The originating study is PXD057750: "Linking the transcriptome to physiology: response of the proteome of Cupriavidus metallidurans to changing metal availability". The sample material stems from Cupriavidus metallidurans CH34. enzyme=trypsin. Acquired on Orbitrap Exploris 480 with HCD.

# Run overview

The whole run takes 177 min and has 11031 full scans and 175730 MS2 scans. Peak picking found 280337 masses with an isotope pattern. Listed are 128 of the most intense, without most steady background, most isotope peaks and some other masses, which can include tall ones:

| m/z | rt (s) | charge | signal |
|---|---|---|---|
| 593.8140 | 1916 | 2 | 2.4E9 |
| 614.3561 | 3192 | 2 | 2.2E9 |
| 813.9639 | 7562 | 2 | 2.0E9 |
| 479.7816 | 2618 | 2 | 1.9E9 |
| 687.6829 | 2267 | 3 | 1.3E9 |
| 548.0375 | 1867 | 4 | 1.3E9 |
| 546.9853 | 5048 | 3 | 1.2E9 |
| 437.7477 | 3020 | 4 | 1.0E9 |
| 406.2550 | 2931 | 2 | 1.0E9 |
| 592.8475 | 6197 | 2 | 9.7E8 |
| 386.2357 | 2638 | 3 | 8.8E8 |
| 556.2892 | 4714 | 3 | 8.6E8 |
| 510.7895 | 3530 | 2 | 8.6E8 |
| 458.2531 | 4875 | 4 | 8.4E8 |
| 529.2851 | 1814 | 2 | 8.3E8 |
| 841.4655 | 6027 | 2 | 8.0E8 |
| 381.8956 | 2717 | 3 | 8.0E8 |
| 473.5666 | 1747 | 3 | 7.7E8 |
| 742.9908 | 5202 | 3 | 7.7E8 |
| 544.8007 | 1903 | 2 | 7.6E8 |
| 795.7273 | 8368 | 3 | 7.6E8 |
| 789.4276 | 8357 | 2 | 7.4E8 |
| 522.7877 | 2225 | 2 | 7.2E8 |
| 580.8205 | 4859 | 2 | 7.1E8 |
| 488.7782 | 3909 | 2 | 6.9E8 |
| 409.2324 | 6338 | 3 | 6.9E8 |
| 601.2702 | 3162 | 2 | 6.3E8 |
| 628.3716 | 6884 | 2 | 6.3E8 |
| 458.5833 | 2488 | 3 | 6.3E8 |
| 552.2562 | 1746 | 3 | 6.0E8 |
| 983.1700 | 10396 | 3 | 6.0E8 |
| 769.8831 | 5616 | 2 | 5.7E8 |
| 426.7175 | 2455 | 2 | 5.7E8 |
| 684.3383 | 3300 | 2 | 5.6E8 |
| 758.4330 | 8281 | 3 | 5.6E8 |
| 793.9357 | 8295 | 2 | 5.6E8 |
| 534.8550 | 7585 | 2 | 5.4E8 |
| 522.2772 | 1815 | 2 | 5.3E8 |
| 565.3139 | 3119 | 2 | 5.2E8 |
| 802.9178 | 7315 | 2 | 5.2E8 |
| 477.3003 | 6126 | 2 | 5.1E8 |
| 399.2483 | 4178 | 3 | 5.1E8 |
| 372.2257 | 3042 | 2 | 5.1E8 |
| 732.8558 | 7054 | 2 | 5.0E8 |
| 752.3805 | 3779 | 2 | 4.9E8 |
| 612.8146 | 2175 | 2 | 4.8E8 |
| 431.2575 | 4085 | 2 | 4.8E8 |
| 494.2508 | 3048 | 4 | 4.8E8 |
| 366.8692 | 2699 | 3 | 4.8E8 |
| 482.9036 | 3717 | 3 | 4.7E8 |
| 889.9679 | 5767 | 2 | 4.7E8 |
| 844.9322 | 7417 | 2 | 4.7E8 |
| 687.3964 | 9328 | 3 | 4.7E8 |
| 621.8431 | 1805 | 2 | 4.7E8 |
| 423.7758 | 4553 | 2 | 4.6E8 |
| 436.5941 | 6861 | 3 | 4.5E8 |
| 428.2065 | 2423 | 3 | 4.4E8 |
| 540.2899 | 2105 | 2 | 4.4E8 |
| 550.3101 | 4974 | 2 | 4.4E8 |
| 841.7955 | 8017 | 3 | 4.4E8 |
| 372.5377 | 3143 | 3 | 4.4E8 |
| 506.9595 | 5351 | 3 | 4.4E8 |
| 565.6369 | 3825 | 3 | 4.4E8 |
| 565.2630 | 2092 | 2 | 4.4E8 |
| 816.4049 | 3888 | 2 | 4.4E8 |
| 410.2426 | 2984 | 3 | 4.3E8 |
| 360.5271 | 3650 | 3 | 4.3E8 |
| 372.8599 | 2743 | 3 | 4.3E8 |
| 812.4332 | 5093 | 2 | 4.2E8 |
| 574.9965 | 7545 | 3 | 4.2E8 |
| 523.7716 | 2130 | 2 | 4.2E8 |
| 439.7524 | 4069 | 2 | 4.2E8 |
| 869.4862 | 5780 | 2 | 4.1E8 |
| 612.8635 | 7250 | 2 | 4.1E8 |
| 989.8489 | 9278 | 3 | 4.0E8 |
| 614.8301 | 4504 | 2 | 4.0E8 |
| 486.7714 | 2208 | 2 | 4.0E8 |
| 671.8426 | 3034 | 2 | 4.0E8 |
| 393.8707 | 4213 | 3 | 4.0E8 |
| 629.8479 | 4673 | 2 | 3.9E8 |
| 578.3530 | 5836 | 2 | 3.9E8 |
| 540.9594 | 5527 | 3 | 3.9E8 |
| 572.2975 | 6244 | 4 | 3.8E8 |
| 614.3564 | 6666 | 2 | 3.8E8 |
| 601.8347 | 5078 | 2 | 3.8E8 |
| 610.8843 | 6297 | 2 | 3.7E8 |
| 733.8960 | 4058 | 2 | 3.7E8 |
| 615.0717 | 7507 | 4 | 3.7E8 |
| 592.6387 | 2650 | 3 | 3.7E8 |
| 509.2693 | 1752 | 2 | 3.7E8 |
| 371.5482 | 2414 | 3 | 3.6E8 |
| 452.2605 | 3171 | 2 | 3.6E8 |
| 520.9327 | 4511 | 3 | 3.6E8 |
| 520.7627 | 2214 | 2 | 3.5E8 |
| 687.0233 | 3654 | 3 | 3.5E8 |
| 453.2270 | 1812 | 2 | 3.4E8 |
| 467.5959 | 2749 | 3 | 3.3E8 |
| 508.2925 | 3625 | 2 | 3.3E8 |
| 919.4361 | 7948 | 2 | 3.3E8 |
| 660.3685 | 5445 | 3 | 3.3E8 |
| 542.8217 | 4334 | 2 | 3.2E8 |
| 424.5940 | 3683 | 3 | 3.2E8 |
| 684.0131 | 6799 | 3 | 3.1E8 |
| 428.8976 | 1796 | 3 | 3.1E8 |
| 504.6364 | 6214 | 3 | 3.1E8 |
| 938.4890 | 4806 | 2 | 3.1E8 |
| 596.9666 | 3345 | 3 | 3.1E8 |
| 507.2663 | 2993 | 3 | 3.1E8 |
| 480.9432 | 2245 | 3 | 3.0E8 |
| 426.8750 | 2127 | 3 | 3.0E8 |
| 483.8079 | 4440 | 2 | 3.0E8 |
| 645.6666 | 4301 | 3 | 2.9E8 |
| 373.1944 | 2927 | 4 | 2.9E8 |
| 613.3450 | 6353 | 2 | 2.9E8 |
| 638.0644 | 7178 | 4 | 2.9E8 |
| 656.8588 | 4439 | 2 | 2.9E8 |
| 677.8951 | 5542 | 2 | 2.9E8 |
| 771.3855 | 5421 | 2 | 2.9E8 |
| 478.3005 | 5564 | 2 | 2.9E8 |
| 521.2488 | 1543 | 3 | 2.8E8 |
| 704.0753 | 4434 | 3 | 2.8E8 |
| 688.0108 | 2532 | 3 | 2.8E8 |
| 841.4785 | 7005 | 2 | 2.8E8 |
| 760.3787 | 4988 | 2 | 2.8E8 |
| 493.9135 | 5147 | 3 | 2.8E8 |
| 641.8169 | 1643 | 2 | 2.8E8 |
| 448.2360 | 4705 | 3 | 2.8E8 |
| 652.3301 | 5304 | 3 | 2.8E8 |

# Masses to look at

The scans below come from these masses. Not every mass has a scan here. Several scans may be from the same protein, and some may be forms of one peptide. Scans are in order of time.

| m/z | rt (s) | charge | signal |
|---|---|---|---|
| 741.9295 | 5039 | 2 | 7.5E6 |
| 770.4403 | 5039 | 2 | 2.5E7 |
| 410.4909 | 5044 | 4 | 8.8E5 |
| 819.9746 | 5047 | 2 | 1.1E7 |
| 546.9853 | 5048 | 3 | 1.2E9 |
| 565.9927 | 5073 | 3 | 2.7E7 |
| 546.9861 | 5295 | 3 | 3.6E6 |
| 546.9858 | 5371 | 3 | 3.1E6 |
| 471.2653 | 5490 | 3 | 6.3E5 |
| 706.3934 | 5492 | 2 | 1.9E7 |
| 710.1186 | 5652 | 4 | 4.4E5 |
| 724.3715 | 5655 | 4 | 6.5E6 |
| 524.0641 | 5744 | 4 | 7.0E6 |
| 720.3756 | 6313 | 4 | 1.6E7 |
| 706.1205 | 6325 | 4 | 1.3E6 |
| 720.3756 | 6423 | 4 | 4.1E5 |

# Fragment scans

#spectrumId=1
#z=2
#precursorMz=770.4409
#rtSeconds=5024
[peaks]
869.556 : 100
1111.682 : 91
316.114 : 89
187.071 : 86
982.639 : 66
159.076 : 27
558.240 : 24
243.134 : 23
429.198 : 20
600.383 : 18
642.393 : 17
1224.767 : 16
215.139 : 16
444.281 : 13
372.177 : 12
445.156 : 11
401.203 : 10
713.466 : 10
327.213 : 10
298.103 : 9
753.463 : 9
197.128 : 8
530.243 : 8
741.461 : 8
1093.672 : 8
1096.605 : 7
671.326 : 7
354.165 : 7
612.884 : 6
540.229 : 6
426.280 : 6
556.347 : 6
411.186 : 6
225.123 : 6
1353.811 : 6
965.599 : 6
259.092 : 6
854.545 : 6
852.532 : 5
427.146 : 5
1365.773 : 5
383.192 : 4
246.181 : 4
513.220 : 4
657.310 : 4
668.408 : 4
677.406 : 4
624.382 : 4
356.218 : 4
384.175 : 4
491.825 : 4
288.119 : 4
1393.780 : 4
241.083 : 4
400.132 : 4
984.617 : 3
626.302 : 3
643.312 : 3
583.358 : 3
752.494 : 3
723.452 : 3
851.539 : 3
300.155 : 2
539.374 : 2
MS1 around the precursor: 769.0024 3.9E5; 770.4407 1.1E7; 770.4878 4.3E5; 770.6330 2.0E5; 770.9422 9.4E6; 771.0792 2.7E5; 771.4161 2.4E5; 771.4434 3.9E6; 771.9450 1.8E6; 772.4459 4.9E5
Explained peaks: 246.181 [y2+] | 444.281 [y4+] | 600.383 [y5+] | 713.466 [y6+] | 869.556 [y8+] | 982.639 [y9+] | 491.825 [y9++] | 1111.682 [y10+] | 556.347 [y10++] | 1224.767 [y11+] | 612.884 [y11++] | 1353.811 [y12+] | 677.406 [y12++] | 187.071 [b2+] | 316.114 [b3+] | 429.198 [b4+] | 558.240 [b5+] | 671.326 [b6+] | 1096.605 [b10+] | 1393.780 [b13+] | 583.358 [y5-NH3+] | 753.463 [y7-NH3+] | 851.539 [y8-H2O+] | 852.532 [y8-NH3+] | 1093.672 [y10-H2O+] | 668.408 [y12-H2O++] | 298.103 [b3-H2O+] | 411.186 [b4-H2O+] | 540.229 [b5-H2O+] | 159.076 [a2+] | 288.119 [a3+] | 401.203 [a4+] | 530.243 [a5+] | 1365.773 [a13+] | 215.139 [internal EI-CO] | 225.123 [internal EI-H2O] | 241.083 [internal EE-H2O] | 243.134 [internal EI] | 259.092 [internal EE] | 327.213 [internal GIR] | 354.165 [internal EEI-H2O] | 356.218 [internal IEI] | 372.177 [internal EEI] | 426.280 [internal VGIR]
Call: GEEIEIVGIRPTVK
Estimated probability: 0.99

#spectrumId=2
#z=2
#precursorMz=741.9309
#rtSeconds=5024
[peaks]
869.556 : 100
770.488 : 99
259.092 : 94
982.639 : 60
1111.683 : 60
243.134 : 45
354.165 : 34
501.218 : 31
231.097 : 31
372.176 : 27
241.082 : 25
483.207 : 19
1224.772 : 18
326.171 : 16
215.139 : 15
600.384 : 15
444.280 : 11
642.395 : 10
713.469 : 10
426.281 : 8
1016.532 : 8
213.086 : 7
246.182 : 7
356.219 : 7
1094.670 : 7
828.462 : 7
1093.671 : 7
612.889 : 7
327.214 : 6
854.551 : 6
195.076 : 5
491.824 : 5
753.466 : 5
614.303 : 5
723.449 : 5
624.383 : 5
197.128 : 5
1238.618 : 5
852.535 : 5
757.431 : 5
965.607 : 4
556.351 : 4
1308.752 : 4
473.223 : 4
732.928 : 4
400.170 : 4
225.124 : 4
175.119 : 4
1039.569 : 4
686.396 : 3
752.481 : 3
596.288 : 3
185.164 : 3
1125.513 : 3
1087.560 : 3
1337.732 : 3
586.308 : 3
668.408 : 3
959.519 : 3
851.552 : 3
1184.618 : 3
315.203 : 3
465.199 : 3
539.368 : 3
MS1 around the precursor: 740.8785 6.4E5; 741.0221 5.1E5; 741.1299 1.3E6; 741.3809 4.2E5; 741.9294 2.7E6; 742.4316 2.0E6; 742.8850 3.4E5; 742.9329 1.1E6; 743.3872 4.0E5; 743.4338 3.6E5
Relative to scan 1, this peptide measures about 57.02 Da lighter. The two peak together, so the shorter may have broken off the longer in the ion source. Shared peaks include that scan's y5+, y6+, y8+, y9+, y9++, y10+, y11+ and y11++. Moved by the same mass: scan 1's b3+ to 259.092 (b2+ here), b4+ to 372.176 (b3+ here), b5+ to 501.218 (b4+ here), b6+ to 614.303 (b5+ here), b10+ to 1039.569 (b9+ here).
Explained peaks: 246.182 [y2+] | 444.280 [y4+] | 600.384 [y5+] | 713.469 [y6+] | 770.488 [y7+] | 869.556 [y8+] | 982.639 [y9+] | 491.824 [y9++] | 1111.683 [y10+] | 1224.772 [y11+] | 612.889 [y11++] | 259.092 [b2+] | 372.176 [b3+] | 501.218 [b4+] | 614.303 [b5+] | 1039.569 [b9+] | 752.481 [y7-H2O+] | 753.466 [y7-NH3+] | 851.552 [y8-H2O+] | 852.535 [y8-NH3+] | 426.281 [y8-H2O++] | 965.607 [y9-NH3+] | 1093.671 [y10-H2O+] | 668.408 [y12-H2O++] | 241.082 [b2-H2O+] | 354.165 [b3-H2O+] | 483.207 [b4-H2O+] | 596.288 [b5-H2O+] | 231.097 [a2+] | 473.223 [a4+] | 586.308 [a5+] | 732.928 [precursor-H2O++] | 215.139 [internal EI-CO] | 225.124 [internal EI-H2O] | 243.134 [internal EI] | 327.214 [internal GIR] | 356.219 [internal IEI] | 1094.670 [y10-H2O+ M+1]
Call: EEIEIVGIRPTVK
Estimated probability: 0.99

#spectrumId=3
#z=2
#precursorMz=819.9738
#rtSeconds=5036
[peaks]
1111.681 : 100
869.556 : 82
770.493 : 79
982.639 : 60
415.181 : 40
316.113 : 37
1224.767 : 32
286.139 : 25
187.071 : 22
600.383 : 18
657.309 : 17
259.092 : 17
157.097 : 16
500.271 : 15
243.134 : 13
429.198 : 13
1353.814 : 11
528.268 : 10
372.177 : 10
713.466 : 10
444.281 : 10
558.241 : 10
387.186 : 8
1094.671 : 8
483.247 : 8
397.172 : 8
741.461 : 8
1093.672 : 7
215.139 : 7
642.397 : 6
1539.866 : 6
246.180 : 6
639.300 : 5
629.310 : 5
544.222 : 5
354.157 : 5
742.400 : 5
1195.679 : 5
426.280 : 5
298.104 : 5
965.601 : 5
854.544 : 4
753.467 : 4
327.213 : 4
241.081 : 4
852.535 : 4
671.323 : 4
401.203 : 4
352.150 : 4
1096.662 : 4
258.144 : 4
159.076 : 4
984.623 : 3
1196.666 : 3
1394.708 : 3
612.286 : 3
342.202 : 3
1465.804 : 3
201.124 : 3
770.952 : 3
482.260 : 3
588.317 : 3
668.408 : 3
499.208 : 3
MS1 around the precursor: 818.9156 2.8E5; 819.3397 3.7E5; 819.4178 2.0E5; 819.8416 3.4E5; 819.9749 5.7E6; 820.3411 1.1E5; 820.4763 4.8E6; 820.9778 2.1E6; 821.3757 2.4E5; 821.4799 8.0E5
Compared with scan 1, the neutral mass is about 99.07 Da heavier. Shared peaks include scan 1's y4+, y5+, y6+, y8+, y9+, y10+, y11+ and y12+. Moved by the same mass: scan 1's b2+ to 286.139 (b3+ here), b3+ to 415.181 (b4+ here), b4+ to 528.268 (b5+ here), b5+ to 657.309 (b6+ here).
Explained peaks: 246.180 [y2+] | 444.281 [y4+] | 600.383 [y5+] | 713.466 [y6+] | 770.493 [y7+] | 869.556 [y8+] | 982.639 [y9+] | 1111.681 [y10+] | 1224.767 [y11+] | 1353.814 [y12+] | 1539.866 [y14+] | 157.097 [b2+] | 286.139 [b3+] | 415.181 [b4+] | 528.268 [b5+] | 657.309 [b6+] | 753.467 [y7-NH3+] | 852.535 [y8-NH3+] | 426.280 [y8-H2O++] | 1093.672 [y10-H2O+] | 668.408 [y12-H2O++] | 397.172 [b4-H2O+] | 639.300 [b6-H2O+] | 258.144 [a3+] | 387.186 [a4+] | 500.271 [a5+] | 629.310 [a6+] | 159.076 [internal GE-CO] | 187.071 [internal GE] | 201.124 [internal TV] | 215.139 [internal EI-CO] | 241.081 [internal EE-H2O] | 243.134 [internal EI] | 259.092 [internal EE] | 298.104 [internal GEE-H2O] | 316.113 [internal GEE] | 327.213 [internal GIR] | 342.202 [internal EIV] | 372.177 [internal EEI] | 429.198 [internal GEEI] | 1094.671 [y10-H2O+ M+1]
Call: VGEEIEIVGIRPTVK
Estimated probability: 0.99

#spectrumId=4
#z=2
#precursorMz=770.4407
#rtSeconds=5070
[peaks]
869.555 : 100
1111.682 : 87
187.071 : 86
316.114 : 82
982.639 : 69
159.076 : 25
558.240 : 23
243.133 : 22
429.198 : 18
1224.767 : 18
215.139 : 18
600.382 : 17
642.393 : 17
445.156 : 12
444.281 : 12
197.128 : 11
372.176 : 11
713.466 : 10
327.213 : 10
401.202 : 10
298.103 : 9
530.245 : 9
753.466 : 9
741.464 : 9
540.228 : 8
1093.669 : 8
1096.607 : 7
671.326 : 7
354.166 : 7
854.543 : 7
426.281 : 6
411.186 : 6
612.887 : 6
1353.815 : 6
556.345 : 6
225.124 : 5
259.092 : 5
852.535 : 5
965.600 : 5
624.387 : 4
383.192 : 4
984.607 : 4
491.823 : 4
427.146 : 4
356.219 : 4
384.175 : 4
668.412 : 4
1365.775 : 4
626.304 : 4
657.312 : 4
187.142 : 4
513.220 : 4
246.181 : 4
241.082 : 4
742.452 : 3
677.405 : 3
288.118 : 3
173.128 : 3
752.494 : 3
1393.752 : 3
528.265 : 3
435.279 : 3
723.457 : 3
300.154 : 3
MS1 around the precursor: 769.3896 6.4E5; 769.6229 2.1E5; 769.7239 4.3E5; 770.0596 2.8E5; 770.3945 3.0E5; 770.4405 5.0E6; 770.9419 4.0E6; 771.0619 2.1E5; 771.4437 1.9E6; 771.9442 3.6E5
The same precursor as scan 1. Shared peaks include scan 1's y9+, y9++, y10+, y10++, y11+, y11++, y12+ and y12++.
Explained peaks: 246.181 [y2+] | 444.281 [y4+] | 600.382 [y5+] | 713.466 [y6+] | 869.555 [y8+] | 435.279 [y8++] | 982.639 [y9+] | 491.823 [y9++] | 1111.682 [y10+] | 556.345 [y10++] | 1224.767 [y11+] | 612.887 [y11++] | 1353.815 [y12+] | 677.405 [y12++] | 187.071 [b2+] | 316.114 [b3+] | 429.198 [b4+] | 558.240 [b5+] | 671.326 [b6+] | 1096.607 [b10+] | 753.466 [y7-NH3+] | 852.535 [y8-NH3+] | 426.281 [y8-H2O++] | 1093.669 [y10-H2O+] | 298.103 [b3-H2O+] | 411.186 [b4-H2O+] | 540.228 [b5-H2O+] | 159.076 [a2+] | 288.118 [a3+] | 401.202 [a4+] | 530.245 [a5+] | 215.139 [internal EI-CO] | 225.124 [internal EI-H2O] | 241.082 [internal EE-H2O] | 243.133 [internal EI] | 259.092 [internal EE] | 327.213 [internal GIR] | 354.166 [internal EEI-H2O] | 356.219 [internal IEI] | 372.176 [internal EEI]
Call: GEEIEIVGIRPTVK
Estimated probability: 0.99

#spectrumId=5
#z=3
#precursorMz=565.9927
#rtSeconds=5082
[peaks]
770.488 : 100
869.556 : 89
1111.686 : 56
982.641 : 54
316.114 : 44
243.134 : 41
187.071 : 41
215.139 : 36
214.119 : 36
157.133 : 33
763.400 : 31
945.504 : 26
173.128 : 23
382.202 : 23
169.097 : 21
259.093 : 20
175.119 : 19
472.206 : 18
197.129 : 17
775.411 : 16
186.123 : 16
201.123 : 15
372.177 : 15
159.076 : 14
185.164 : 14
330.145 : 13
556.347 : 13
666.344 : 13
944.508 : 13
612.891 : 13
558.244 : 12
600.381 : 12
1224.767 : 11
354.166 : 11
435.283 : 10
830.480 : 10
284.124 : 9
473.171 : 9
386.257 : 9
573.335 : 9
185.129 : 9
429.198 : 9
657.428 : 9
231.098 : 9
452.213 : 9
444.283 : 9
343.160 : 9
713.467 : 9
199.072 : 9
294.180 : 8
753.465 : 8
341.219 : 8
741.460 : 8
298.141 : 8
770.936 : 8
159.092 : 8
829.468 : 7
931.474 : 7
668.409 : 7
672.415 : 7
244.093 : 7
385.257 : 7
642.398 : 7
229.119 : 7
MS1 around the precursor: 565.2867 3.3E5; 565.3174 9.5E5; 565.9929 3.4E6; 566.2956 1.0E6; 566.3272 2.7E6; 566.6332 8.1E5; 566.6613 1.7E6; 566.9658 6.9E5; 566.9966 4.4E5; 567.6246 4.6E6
Relative to scan 3, this peptide measures about 57.02 Da heavier. The peaks in common include that scan's y4+, y5+, y6+, y7+, y8+, y9+, y10+ and y11+. Moved by the same mass: scan 3's b2+ to 214.119, b3+ to 343.160, b4+ to 472.206.
Explained peaks: 444.283 [y4+] | 600.381 [y5+] | 713.467 [y6+] | 770.488 [y7+] | 869.556 [y8+] | 435.283 [y8++] | 982.641 [y9+] | 1111.686 [y10+] | 556.347 [y10++] | 1224.767 [y11+] | 612.891 [y11++] | 214.119 [b2+] | 343.160 [b3+] | 472.206 [b4+] | 753.465 [y7-NH3+] | 668.409 [y12-H2O++] | 186.123 [a2+] | 316.114 [internal GEE] | 354.166 [internal EEI-H2O] | 372.177 [internal EEI] | 429.198 [internal GEEI]
Call: [Carbamidomethyl]-VGEEIEIVGIRPTVK
Estimated probability: 0.65

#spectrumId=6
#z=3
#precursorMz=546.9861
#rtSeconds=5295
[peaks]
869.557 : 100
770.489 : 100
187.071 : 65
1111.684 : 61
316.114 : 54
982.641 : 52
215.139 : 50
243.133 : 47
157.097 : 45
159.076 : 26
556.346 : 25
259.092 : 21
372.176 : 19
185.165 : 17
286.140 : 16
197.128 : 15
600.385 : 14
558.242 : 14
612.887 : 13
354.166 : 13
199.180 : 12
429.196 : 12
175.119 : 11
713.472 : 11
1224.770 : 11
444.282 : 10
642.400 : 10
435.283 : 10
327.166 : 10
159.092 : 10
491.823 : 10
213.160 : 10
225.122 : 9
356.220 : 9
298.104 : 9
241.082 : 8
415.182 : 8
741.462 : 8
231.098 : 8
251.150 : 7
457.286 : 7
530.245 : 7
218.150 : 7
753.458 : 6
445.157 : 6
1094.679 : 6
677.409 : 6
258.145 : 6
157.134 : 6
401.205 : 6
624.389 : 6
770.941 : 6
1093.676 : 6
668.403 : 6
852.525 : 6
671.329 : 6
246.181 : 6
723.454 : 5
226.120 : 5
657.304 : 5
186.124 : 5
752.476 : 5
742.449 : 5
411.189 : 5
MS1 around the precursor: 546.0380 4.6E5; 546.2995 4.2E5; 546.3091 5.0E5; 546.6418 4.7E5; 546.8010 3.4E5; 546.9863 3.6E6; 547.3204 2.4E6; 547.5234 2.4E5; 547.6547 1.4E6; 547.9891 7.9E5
The same neutral mass as scan 3, at another charge, but 4 min later. Shared peaks include scan 3's y4+, y5+, y6+, y7+, y8+, y9+, y10+ and y11+.
Explained peaks: 246.181 [y2+] | 444.282 [y4+] | 600.385 [y5+] | 713.472 [y6+] | 770.489 [y7+] | 869.557 [y8+] | 435.283 [y8++] | 982.641 [y9+] | 491.823 [y9++] | 1111.684 [y10+] | 556.346 [y10++] | 1224.770 [y11+] | 612.887 [y11++] | 677.409 [y12++] | 157.097 [b2+] | 286.140 [b3+] | 415.182 [b4+] | 657.304 [b6+] | 752.476 [y7-H2O+] | 753.458 [y7-NH3+] | 852.525 [y8-NH3+] | 1093.676 [y10-H2O+] | 668.403 [y12-H2O++] | 258.145 [a3+] | 159.076 [internal GE-CO] | 185.165 [internal IV-CO] | 187.071 [internal GE] | 213.160 [internal IV] | 215.139 [internal EI-CO] | 225.122 [internal EI-H2O] | 231.098 [internal EE-CO] | 241.082 [internal EE-H2O] | 243.133 [internal EI] | 259.092 [internal EE] | 298.104 [internal GEE-H2O] | 316.114 [internal GEE] | 354.166 [internal EEI-H2O] | 356.220 [internal IEI] | 372.176 [internal EEI] | 429.196 [internal GEEI] | 1094.679 [y10-H2O+ M+1]
Call: VGEEIEIVGIRPTVK
Estimated probability: 0.99

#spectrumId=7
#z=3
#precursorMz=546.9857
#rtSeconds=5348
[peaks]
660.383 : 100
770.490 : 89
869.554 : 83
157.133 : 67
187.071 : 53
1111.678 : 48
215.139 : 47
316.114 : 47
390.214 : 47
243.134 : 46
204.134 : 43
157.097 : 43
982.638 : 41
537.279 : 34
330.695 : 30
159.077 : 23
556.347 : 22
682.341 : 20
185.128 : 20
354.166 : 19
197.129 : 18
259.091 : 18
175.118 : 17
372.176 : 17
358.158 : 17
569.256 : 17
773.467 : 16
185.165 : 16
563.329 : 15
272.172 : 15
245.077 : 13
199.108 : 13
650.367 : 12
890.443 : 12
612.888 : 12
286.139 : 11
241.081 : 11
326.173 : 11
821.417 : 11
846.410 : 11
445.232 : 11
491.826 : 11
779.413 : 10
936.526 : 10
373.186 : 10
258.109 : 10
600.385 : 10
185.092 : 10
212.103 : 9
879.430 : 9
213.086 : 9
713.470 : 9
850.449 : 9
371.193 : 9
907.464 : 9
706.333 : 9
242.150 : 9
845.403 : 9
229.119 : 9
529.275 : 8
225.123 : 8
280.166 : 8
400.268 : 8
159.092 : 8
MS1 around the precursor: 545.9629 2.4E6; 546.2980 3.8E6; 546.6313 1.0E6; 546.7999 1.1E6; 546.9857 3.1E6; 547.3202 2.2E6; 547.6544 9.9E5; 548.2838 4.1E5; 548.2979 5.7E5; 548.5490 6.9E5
The same precursor as scan 6. Shared peaks include scan 6's y6+, y7+, y8+, y9+, y9++, y10+, y10++ and y11++.
Explained peaks: 600.385 [y5+] | 713.470 [y6+] | 770.490 [y7+] | 869.554 [y8+] | 982.638 [y9+] | 491.826 [y9++] | 1111.678 [y10+] | 556.347 [y10++] | 612.888 [y11++] | 157.097 [b2+] | 286.139 [b3+] | 316.114 [internal GEE] | 354.166 [internal EEI-H2O] | 372.176 [internal EEI]
Call: VGEEIEIVGIRPTVK
Estimated probability: 0.99
Apparently also in the isolation window: QTLEDLYLPYKPR (3+, m/z 545.96): 175.118 [y1+] | 272.172 [y2+] | 400.268 [y3+] | 563.329 [y4+] | 660.383 [y5+] | 773.467 [y6+] | 936.526 [y7+]

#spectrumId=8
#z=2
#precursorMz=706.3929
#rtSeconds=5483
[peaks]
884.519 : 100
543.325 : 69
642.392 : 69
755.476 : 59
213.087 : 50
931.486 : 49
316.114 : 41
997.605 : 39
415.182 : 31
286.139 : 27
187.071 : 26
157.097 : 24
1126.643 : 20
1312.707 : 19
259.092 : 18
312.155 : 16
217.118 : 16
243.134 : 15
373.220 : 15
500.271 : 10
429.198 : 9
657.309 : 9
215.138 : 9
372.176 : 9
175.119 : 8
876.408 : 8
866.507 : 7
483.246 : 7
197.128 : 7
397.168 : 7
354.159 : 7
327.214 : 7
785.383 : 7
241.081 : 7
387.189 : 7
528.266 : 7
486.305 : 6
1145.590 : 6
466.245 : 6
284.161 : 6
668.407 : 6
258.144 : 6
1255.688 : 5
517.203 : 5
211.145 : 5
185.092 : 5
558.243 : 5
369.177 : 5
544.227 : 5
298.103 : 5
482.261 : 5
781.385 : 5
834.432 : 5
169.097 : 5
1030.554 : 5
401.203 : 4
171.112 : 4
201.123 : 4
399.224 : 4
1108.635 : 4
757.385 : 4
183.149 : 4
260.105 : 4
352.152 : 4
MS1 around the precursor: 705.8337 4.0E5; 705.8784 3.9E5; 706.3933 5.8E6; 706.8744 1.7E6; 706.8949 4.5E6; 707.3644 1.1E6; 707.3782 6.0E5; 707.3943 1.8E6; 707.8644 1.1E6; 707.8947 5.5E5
Compared with scan 3, this peptide measures about 227.16 Da lighter. Recurring here: scan 3's b2+, b3+, b4+, b5+ and b6+. Shifted by that mass: scan 3's y4+ to 217.118 (y2+ here), y5+ to 373.220 (y3+ here), y6+ to 486.305 (y4+ here), y7+ to 543.325 (y5+ here), y8+ to 642.392 (y6+ here).
Explained peaks: 217.118 [y2+] | 373.220 [y3+] | 486.305 [y4+] | 543.325 [y5+] | 642.392 [y6+] | 755.476 [y7+] | 884.519 [y8+] | 997.605 [y9+] | 1126.643 [y10+] | 1255.688 [y11+] | 1312.707 [y12+] | 157.097 [b2+] | 286.139 [b3+] | 415.182 [b4+] | 528.266 [b5+] | 657.309 [b6+] | 866.507 [y8-H2O+] | 1108.635 [y10-H2O+] | 397.168 [b4-H2O+] | 258.144 [a3+] | 387.189 [a4+] | 500.271 [a5+] | 171.112 [internal GI] | 187.071 [internal GE] | 215.138 [internal EI-CO] | 241.081 [internal EE-H2O] | 243.134 [internal EI] | 259.092 [internal EE] | 298.103 [internal GEE-H2O] | 316.114 [internal GEE] | 327.214 [internal GIR] | 372.176 [internal EEI] | 399.224 [internal EIVG] | 429.198 [internal GEEI]
Call: VGEEIEIVGIRPT
Estimated probability: 0.99

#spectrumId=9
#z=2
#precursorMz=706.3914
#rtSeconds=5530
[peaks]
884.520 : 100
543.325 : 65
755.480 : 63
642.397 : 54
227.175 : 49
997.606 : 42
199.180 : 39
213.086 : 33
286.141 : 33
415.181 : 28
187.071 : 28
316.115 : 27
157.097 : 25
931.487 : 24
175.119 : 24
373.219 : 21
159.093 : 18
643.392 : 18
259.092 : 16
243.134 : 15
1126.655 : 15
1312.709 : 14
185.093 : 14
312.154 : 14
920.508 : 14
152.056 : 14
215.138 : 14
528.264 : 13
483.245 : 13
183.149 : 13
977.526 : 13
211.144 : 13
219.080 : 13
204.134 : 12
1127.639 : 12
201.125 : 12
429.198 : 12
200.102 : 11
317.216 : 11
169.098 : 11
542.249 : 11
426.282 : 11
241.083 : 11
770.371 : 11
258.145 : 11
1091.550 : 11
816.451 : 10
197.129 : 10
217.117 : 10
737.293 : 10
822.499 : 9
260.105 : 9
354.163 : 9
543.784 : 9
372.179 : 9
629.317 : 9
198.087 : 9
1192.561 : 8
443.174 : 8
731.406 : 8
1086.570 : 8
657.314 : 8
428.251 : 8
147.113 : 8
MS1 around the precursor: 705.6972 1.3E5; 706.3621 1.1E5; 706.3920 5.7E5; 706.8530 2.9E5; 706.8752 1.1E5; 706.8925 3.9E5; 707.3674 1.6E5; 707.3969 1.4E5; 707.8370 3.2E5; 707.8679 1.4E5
Same precursor as scan 8. Recurring here: that scan's y3+, y5+, y6+, y7+, y8+, y9+, y10+ and y12+.
Explained peaks: 217.117 [y2+] | 373.219 [y3+] | 543.325 [y5+] | 642.397 [y6+] | 755.480 [y7+] | 884.520 [y8+] | 997.606 [y9+] | 1126.655 [y10+] | 1312.709 [y12+] | 157.097 [b2+] | 286.141 [b3+] | 415.181 [b4+] | 528.264 [b5+] | 657.314 [b6+] | 258.145 [a3+] | 629.317 [a6+] | 187.071 [internal GE] | 215.138 [internal EI-CO] | 241.083 [internal EE-H2O] | 243.134 [internal EI] | 259.092 [internal EE] | 316.115 [internal GEE] | 354.163 [internal EEI-H2O] | 372.179 [internal EEI] | 426.282 [internal VGIR] | 429.198 [internal GEEI]
Call: VGEEIEIVGIRPT
Estimated probability: 0.99

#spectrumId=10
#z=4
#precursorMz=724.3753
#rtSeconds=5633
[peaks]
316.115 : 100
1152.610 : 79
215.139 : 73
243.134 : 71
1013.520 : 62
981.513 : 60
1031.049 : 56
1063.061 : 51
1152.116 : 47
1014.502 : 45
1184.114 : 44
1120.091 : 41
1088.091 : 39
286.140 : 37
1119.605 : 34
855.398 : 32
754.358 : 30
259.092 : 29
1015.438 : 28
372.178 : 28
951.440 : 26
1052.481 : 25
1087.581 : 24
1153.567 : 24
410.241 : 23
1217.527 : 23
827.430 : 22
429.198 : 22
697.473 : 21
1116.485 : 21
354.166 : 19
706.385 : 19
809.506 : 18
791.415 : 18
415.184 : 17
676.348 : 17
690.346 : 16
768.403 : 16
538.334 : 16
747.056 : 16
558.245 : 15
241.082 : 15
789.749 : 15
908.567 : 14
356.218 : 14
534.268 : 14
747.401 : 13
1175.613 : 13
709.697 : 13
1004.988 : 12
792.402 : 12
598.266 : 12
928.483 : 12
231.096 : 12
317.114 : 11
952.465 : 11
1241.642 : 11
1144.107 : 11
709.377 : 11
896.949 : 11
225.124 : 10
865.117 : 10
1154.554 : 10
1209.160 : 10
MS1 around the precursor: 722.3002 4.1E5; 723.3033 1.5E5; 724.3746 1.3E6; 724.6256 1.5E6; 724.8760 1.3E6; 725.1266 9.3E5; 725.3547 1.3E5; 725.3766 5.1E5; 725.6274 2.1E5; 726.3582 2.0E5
Against scan 6, the neutral mass is about 1255.54 Da heavier. The peaks in common include scan 6's b3+ and b4+. Shifted by that mass, divided by the ion's charge: that scan's y8++ to 1063.061 (y18++ here), y9++ to 1119.605 (y19++ here), y10++ to 1184.114 (y20++ here).
Explained peaks: 598.266 [y4+] | 754.358 [y6+] | 855.398 [y7+] | 1015.438 [y8+] | 1116.485 [y9+] | 1217.527 [y10+] | 1013.520 [y17++] | 1063.061 [y18++] | 1119.605 [y19++] | 1184.114 [y20++] | 789.749 [y20+++] | 827.430 [y21+++] | 286.140 [b3+] | 415.184 [b4+] | 534.268 [y4-CH4SO+] | 951.440 [y8-CH4SO+] | 1052.481 [y9-CH4SO+] | 981.513 [y17-CH4SO++] | 1004.988 [y17-NH3++] | 1031.049 [y18-CH4SO++] | 1152.116 [y20-CH4SO++] | 1175.613 [y20-NH3++] | 316.115 [internal GEE] | 354.166 [internal EEI-H2O] | 356.218 [internal IEI] | 372.178 [internal EEI] | 429.198 [internal GEEI] | 1152.610 [y20-CH4SO++ M+1]
Call: VGEEIEIVGIRPTVK[Carbamidomethyl]TTC[Carbamidomethyl]TGVEM[Oxidation]FR
Estimated probability: 0.65

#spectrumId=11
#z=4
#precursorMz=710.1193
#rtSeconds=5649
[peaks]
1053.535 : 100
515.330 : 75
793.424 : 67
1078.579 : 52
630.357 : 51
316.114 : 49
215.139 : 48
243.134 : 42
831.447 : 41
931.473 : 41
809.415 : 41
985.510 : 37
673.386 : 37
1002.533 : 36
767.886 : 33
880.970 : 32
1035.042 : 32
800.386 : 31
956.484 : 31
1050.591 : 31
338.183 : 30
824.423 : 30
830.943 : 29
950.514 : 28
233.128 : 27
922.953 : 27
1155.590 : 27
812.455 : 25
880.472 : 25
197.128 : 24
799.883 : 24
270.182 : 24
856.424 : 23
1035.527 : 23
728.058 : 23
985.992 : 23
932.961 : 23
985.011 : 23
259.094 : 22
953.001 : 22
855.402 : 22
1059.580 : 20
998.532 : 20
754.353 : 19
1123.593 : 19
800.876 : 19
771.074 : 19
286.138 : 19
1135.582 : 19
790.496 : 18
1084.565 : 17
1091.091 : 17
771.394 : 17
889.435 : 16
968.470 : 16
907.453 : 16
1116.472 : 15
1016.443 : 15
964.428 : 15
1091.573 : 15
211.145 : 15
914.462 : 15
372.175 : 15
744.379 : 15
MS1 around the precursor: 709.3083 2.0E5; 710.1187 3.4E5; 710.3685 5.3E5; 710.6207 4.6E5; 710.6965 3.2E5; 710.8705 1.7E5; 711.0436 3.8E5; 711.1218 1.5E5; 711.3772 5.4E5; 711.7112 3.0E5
Compared with scan 6, the neutral mass is about 1198.51 Da heavier. The peaks in common include that scan's b3+. Shifted by that mass, divided by the ion's charge: scan 6's y9++ to 1091.091 (y19++ here), y10++ to 1155.590 (y20++ here).
Explained peaks: 754.353 [y6+] | 855.402 [y7+] | 1116.472 [y9+] | 956.484 [y16++] | 985.011 [y17++] | 1091.091 [y19++] | 1155.590 [y20++] | 286.138 [b3+] | 953.001 [y17-CH4SO++] | 1123.593 [y20-CH4SO++] | 985.510 [y17++ M+1]
Call: VGEEIEIVGIRPTVKTTC[Carbamidomethyl]TGVEM[Oxidation]FR
Estimated probability: 0.90

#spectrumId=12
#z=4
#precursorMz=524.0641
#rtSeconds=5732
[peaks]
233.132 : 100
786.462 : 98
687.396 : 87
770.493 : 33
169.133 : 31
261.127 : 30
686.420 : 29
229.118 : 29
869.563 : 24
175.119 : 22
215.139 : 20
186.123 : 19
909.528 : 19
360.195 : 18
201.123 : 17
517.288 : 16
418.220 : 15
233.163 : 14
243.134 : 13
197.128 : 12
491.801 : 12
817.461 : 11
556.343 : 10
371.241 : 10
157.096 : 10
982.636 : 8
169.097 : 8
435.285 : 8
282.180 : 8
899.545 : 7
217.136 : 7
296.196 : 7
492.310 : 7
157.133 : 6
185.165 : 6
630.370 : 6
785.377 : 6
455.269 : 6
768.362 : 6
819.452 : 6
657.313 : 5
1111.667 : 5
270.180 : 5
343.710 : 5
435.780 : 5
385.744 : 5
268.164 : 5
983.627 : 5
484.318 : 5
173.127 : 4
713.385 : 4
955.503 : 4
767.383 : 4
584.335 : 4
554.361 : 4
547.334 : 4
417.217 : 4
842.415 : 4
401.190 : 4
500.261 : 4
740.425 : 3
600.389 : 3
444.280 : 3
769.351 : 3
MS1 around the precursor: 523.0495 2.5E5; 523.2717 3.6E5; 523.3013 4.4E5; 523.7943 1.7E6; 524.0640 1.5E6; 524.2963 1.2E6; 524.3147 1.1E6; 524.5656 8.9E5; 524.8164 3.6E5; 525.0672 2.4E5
Explained peaks: no assignments
Call: unknown

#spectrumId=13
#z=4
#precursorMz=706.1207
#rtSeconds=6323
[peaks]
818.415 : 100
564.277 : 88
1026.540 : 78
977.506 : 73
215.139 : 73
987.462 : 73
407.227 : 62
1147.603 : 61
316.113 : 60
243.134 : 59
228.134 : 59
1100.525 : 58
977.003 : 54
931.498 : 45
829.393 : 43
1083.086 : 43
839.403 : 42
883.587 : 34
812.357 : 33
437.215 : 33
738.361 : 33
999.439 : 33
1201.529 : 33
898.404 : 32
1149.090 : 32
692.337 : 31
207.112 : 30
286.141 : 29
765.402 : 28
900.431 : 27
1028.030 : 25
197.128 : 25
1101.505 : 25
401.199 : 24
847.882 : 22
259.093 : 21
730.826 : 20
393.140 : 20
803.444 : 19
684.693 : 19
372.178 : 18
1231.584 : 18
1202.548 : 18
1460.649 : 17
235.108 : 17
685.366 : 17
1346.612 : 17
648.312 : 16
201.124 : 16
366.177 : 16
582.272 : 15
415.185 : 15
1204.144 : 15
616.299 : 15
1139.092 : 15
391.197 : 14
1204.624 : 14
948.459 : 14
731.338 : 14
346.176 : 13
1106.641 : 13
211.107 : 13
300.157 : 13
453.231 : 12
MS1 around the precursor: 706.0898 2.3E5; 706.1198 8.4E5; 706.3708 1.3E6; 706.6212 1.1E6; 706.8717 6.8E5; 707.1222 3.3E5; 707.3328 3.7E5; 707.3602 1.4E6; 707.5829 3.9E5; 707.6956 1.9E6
Relative to scan 11, this peptide measures about 15.99 Da lighter. The peaks in common include that scan's b3+. Shifted by that mass, divided by the ion's charge: that scan's y6+ to 738.361, y7+ to 839.403, y17++ to 977.003, y19++ to 1083.086, y20++ to 1147.603.
Explained peaks: 453.231 [y3+] | 582.272 [y4+] | 738.361 [y6+] | 839.403 [y7+] | 999.439 [y8+] | 1201.529 [y10+] | 977.003 [y17++] | 1026.540 [y18++] | 684.693 [y18+++] | 1083.086 [y19++] | 1147.603 [y20++] | 765.402 [y20+++] | 1204.144 [y21++] | 286.141 [b3+] | 415.185 [b4+] | 1139.092 [y20-NH3++] | 316.113 [internal GEE] | 372.178 [internal EEI] | 977.506 [y17++ M+1]
Call: VGEEIEIVGIRPTVKTTC[Carbamidomethyl]TGVEMFR
Estimated probability: 0.99
Apparently also in the isolation window: VEHAPNLGIVTAYNDMLSAHQPYER (4+, m/z 707.10): 366.177 [b3+] | 437.215 [b4+] | 564.277 [y4+] | 648.312 [b6+] | 692.337 [y5+] | 818.415 [b8+] | 829.393 [y6+] | 900.431 [y7+] | 931.498 [b9+] | 987.462 [y8+] | 1231.584 [y10+] | 1346.612 [y11+]

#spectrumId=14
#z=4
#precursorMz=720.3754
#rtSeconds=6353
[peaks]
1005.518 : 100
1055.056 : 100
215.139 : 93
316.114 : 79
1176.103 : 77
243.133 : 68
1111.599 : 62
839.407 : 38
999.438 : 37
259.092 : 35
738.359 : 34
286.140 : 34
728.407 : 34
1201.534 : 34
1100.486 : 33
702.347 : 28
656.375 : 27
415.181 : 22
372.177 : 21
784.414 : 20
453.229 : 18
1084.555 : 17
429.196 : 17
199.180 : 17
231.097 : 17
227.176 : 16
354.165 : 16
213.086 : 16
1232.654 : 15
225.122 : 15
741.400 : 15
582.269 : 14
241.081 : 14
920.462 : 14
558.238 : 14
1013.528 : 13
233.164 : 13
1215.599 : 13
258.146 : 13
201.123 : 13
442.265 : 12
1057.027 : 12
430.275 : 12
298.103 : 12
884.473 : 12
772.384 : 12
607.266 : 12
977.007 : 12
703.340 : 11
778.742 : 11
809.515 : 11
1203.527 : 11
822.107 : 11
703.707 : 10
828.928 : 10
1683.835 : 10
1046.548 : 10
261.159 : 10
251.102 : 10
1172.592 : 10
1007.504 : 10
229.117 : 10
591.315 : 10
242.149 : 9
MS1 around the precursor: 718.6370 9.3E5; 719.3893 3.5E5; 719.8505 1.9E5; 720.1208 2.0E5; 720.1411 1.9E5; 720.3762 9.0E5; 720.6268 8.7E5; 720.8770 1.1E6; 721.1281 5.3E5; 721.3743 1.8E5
Against scan 13, this peptide measures about 57.02 Da heavier. Recurring here: scan 13's b3+, b4+, y3+, y4+, y6+, y7+, y8+ and y10+. Moved by the same mass, divided by the ion's charge: that scan's y17++ to 1005.518, y18++ to 1055.056, y18+++ to 703.707, y19++ to 1111.599, y20++ to 1176.103.
Explained peaks: 453.229 [y3+] | 582.269 [y4+] | 738.359 [y6+] | 839.407 [y7+] | 999.438 [y8+] | 1100.486 [y9+] | 1201.534 [y10+] | 1683.835 [y14+] | 920.462 [y15++] | 977.007 [y16++] | 1005.518 [y17++] | 1055.056 [y18++] | 703.707 [y18+++] | 1111.599 [y19++] | 741.400 [y19+++] | 1176.103 [y20++] | 784.414 [y20+++] | 1232.654 [y21++] | 822.107 [y21+++] | 286.140 [b3+] | 415.181 [b4+] | 1046.548 [y18-NH3++] | 258.146 [a3+] | 201.123 [internal TV] | 215.139 [internal EI-CO] | 225.122 [internal EI-H2O] | 229.117 [internal VE] | 231.097 [internal EE-CO] | 241.081 [internal EE-H2O] | 243.133 [internal EI] | 259.092 [internal EE] | 298.103 [internal GEE-H2O] | 316.114 [internal GEE] | 354.165 [internal EEI-H2O] | 372.177 [internal EEI] | 429.196 [internal GEEI]
Call: VGEEIEIVGIRPTVK[Carbamidomethyl]TTC[Carbamidomethyl]TGVEMFR
Estimated probability: 0.70

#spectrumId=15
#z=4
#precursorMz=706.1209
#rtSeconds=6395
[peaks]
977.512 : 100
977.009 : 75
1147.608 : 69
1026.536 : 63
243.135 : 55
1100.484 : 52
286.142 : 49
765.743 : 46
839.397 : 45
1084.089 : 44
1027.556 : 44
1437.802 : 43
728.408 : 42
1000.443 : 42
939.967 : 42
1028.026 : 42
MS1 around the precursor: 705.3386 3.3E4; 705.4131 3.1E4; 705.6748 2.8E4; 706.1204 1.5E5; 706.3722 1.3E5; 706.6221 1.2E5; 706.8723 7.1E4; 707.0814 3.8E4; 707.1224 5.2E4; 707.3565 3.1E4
The same precursor as scan 13. Shared peaks include that scan's b3+, y7+, y17++, y18++ and y20++.
Explained peaks: 839.397 [y7+] | 1100.484 [y9+] | 977.009 [y17++] | 1026.536 [y18++] | 1147.608 [y20++] | 286.142 [b3+] | 939.967 [y16-NH3++] | 243.135 [internal EI] | 977.512 [y17++ M+1]
Call: VGEEIEIVGIRPTVKTTC[Carbamidomethyl]TGVEMFR
Estimated probability: 0.90

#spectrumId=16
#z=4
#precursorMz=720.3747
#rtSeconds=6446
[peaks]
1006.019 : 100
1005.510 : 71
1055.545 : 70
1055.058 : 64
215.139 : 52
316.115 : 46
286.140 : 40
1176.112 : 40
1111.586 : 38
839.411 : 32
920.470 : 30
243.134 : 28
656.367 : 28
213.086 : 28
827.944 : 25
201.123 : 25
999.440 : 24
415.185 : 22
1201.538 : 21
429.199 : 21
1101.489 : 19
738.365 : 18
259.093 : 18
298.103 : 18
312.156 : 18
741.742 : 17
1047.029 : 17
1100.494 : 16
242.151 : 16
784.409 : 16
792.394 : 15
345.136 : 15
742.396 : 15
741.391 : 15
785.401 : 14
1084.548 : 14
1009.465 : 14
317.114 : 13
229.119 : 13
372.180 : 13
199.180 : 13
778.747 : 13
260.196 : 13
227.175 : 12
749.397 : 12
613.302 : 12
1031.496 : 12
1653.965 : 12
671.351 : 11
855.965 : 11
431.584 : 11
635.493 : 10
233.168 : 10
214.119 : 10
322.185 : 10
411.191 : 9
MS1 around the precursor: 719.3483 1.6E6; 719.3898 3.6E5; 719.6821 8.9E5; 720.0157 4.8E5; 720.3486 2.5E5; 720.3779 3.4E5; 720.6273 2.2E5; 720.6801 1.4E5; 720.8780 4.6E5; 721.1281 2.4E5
Compared with scan 15, this peptide measures about 57.02 Da heavier. The peaks in common include scan 15's b3+, y7+ and y9+. Shifted by that mass, divided by the ion's charge: scan 15's y17++ to 1005.510, y18++ to 1055.058, y20++ to 1176.112.
Explained peaks: 322.185 [y2+] | 738.365 [y6+] | 839.411 [y7+] | 999.440 [y8+] | 1100.494 [y9+] | 1201.538 [y10+] | 920.470 [y15++] | 1005.510 [y17++] | 1055.058 [y18++] | 1111.586 [y19++] | 741.391 [y19+++] | 1176.112 [y20++] | 784.409 [y20+++] | 286.140 [b3+] | 415.185 [b4+] | 298.103 [internal GEE-H2O] | 316.115 [internal GEE] | 429.199 [internal GEEI] | 1006.019 [y17++ M+1] | 1101.489 [y9+ M+1]
Call: VGEEIEIVGIRPTVK[Carbamidomethyl]TTC[Carbamidomethyl]TGVEMFR
Estimated probability: 0.70

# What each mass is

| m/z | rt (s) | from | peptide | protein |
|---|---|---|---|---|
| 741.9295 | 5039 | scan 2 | EEIEIVGIRPTVK | tuf1 |
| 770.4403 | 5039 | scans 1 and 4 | GEEIEIVGIRPTVK | tuf1 |
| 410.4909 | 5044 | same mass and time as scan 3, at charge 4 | VGEEIEIVGIRPTVK | tuf1 |
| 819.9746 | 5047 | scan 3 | VGEEIEIVGIRPTVK | tuf1 |
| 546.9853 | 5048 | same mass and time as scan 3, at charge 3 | VGEEIEIVGIRPTVK | tuf1 |
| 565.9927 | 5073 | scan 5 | [Carbamidomethyl]-VGEEIEIVGIRPTVK (uncertain) | tuf1, if the peptide is right |
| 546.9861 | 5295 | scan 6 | VGEEIEIVGIRPTVK | tuf1 |
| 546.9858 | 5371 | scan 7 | VGEEIEIVGIRPTVK | tuf1 |
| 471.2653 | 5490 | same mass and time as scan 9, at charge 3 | VGEEIEIVGIRPT | tuf1 |
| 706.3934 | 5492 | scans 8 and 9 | VGEEIEIVGIRPT | tuf1 |
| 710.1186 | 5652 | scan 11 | VGEEIEIVGIRPTVKTTC[Carbamidomethyl]TGVEM[Oxidation]FR | tuf1 |
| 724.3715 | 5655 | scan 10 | VGEEIEIVGIRPTVK[Carbamidomethyl]TTC[Carbamidomethyl]TGVEM[Oxidation]FR (uncertain) | tuf1, if the peptide is right |
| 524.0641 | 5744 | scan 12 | not assigned | - |
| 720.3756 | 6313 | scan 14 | VGEEIEIVGIRPTVK[Carbamidomethyl]TTC[Carbamidomethyl]TGVEMFR (uncertain) | tuf1, if the peptide is right |
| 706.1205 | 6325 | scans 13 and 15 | VGEEIEIVGIRPTVKTTC[Carbamidomethyl]TGVEMFR | tuf1 |
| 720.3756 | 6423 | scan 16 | VGEEIEIVGIRPTVK[Carbamidomethyl]TTC[Carbamidomethyl]TGVEMFR (uncertain) | tuf1, if the peptide is right |

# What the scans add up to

- Scans 1, 2, 3, 4, 6, 7, 8, 9, 11, 13 and 15: 5 peptides of Elongation factor Tu (tuf1, Q1LI13). These scans cover residues 241-265 of its 396 residues. Scans 5, 10, 14 and 16 may belong here too.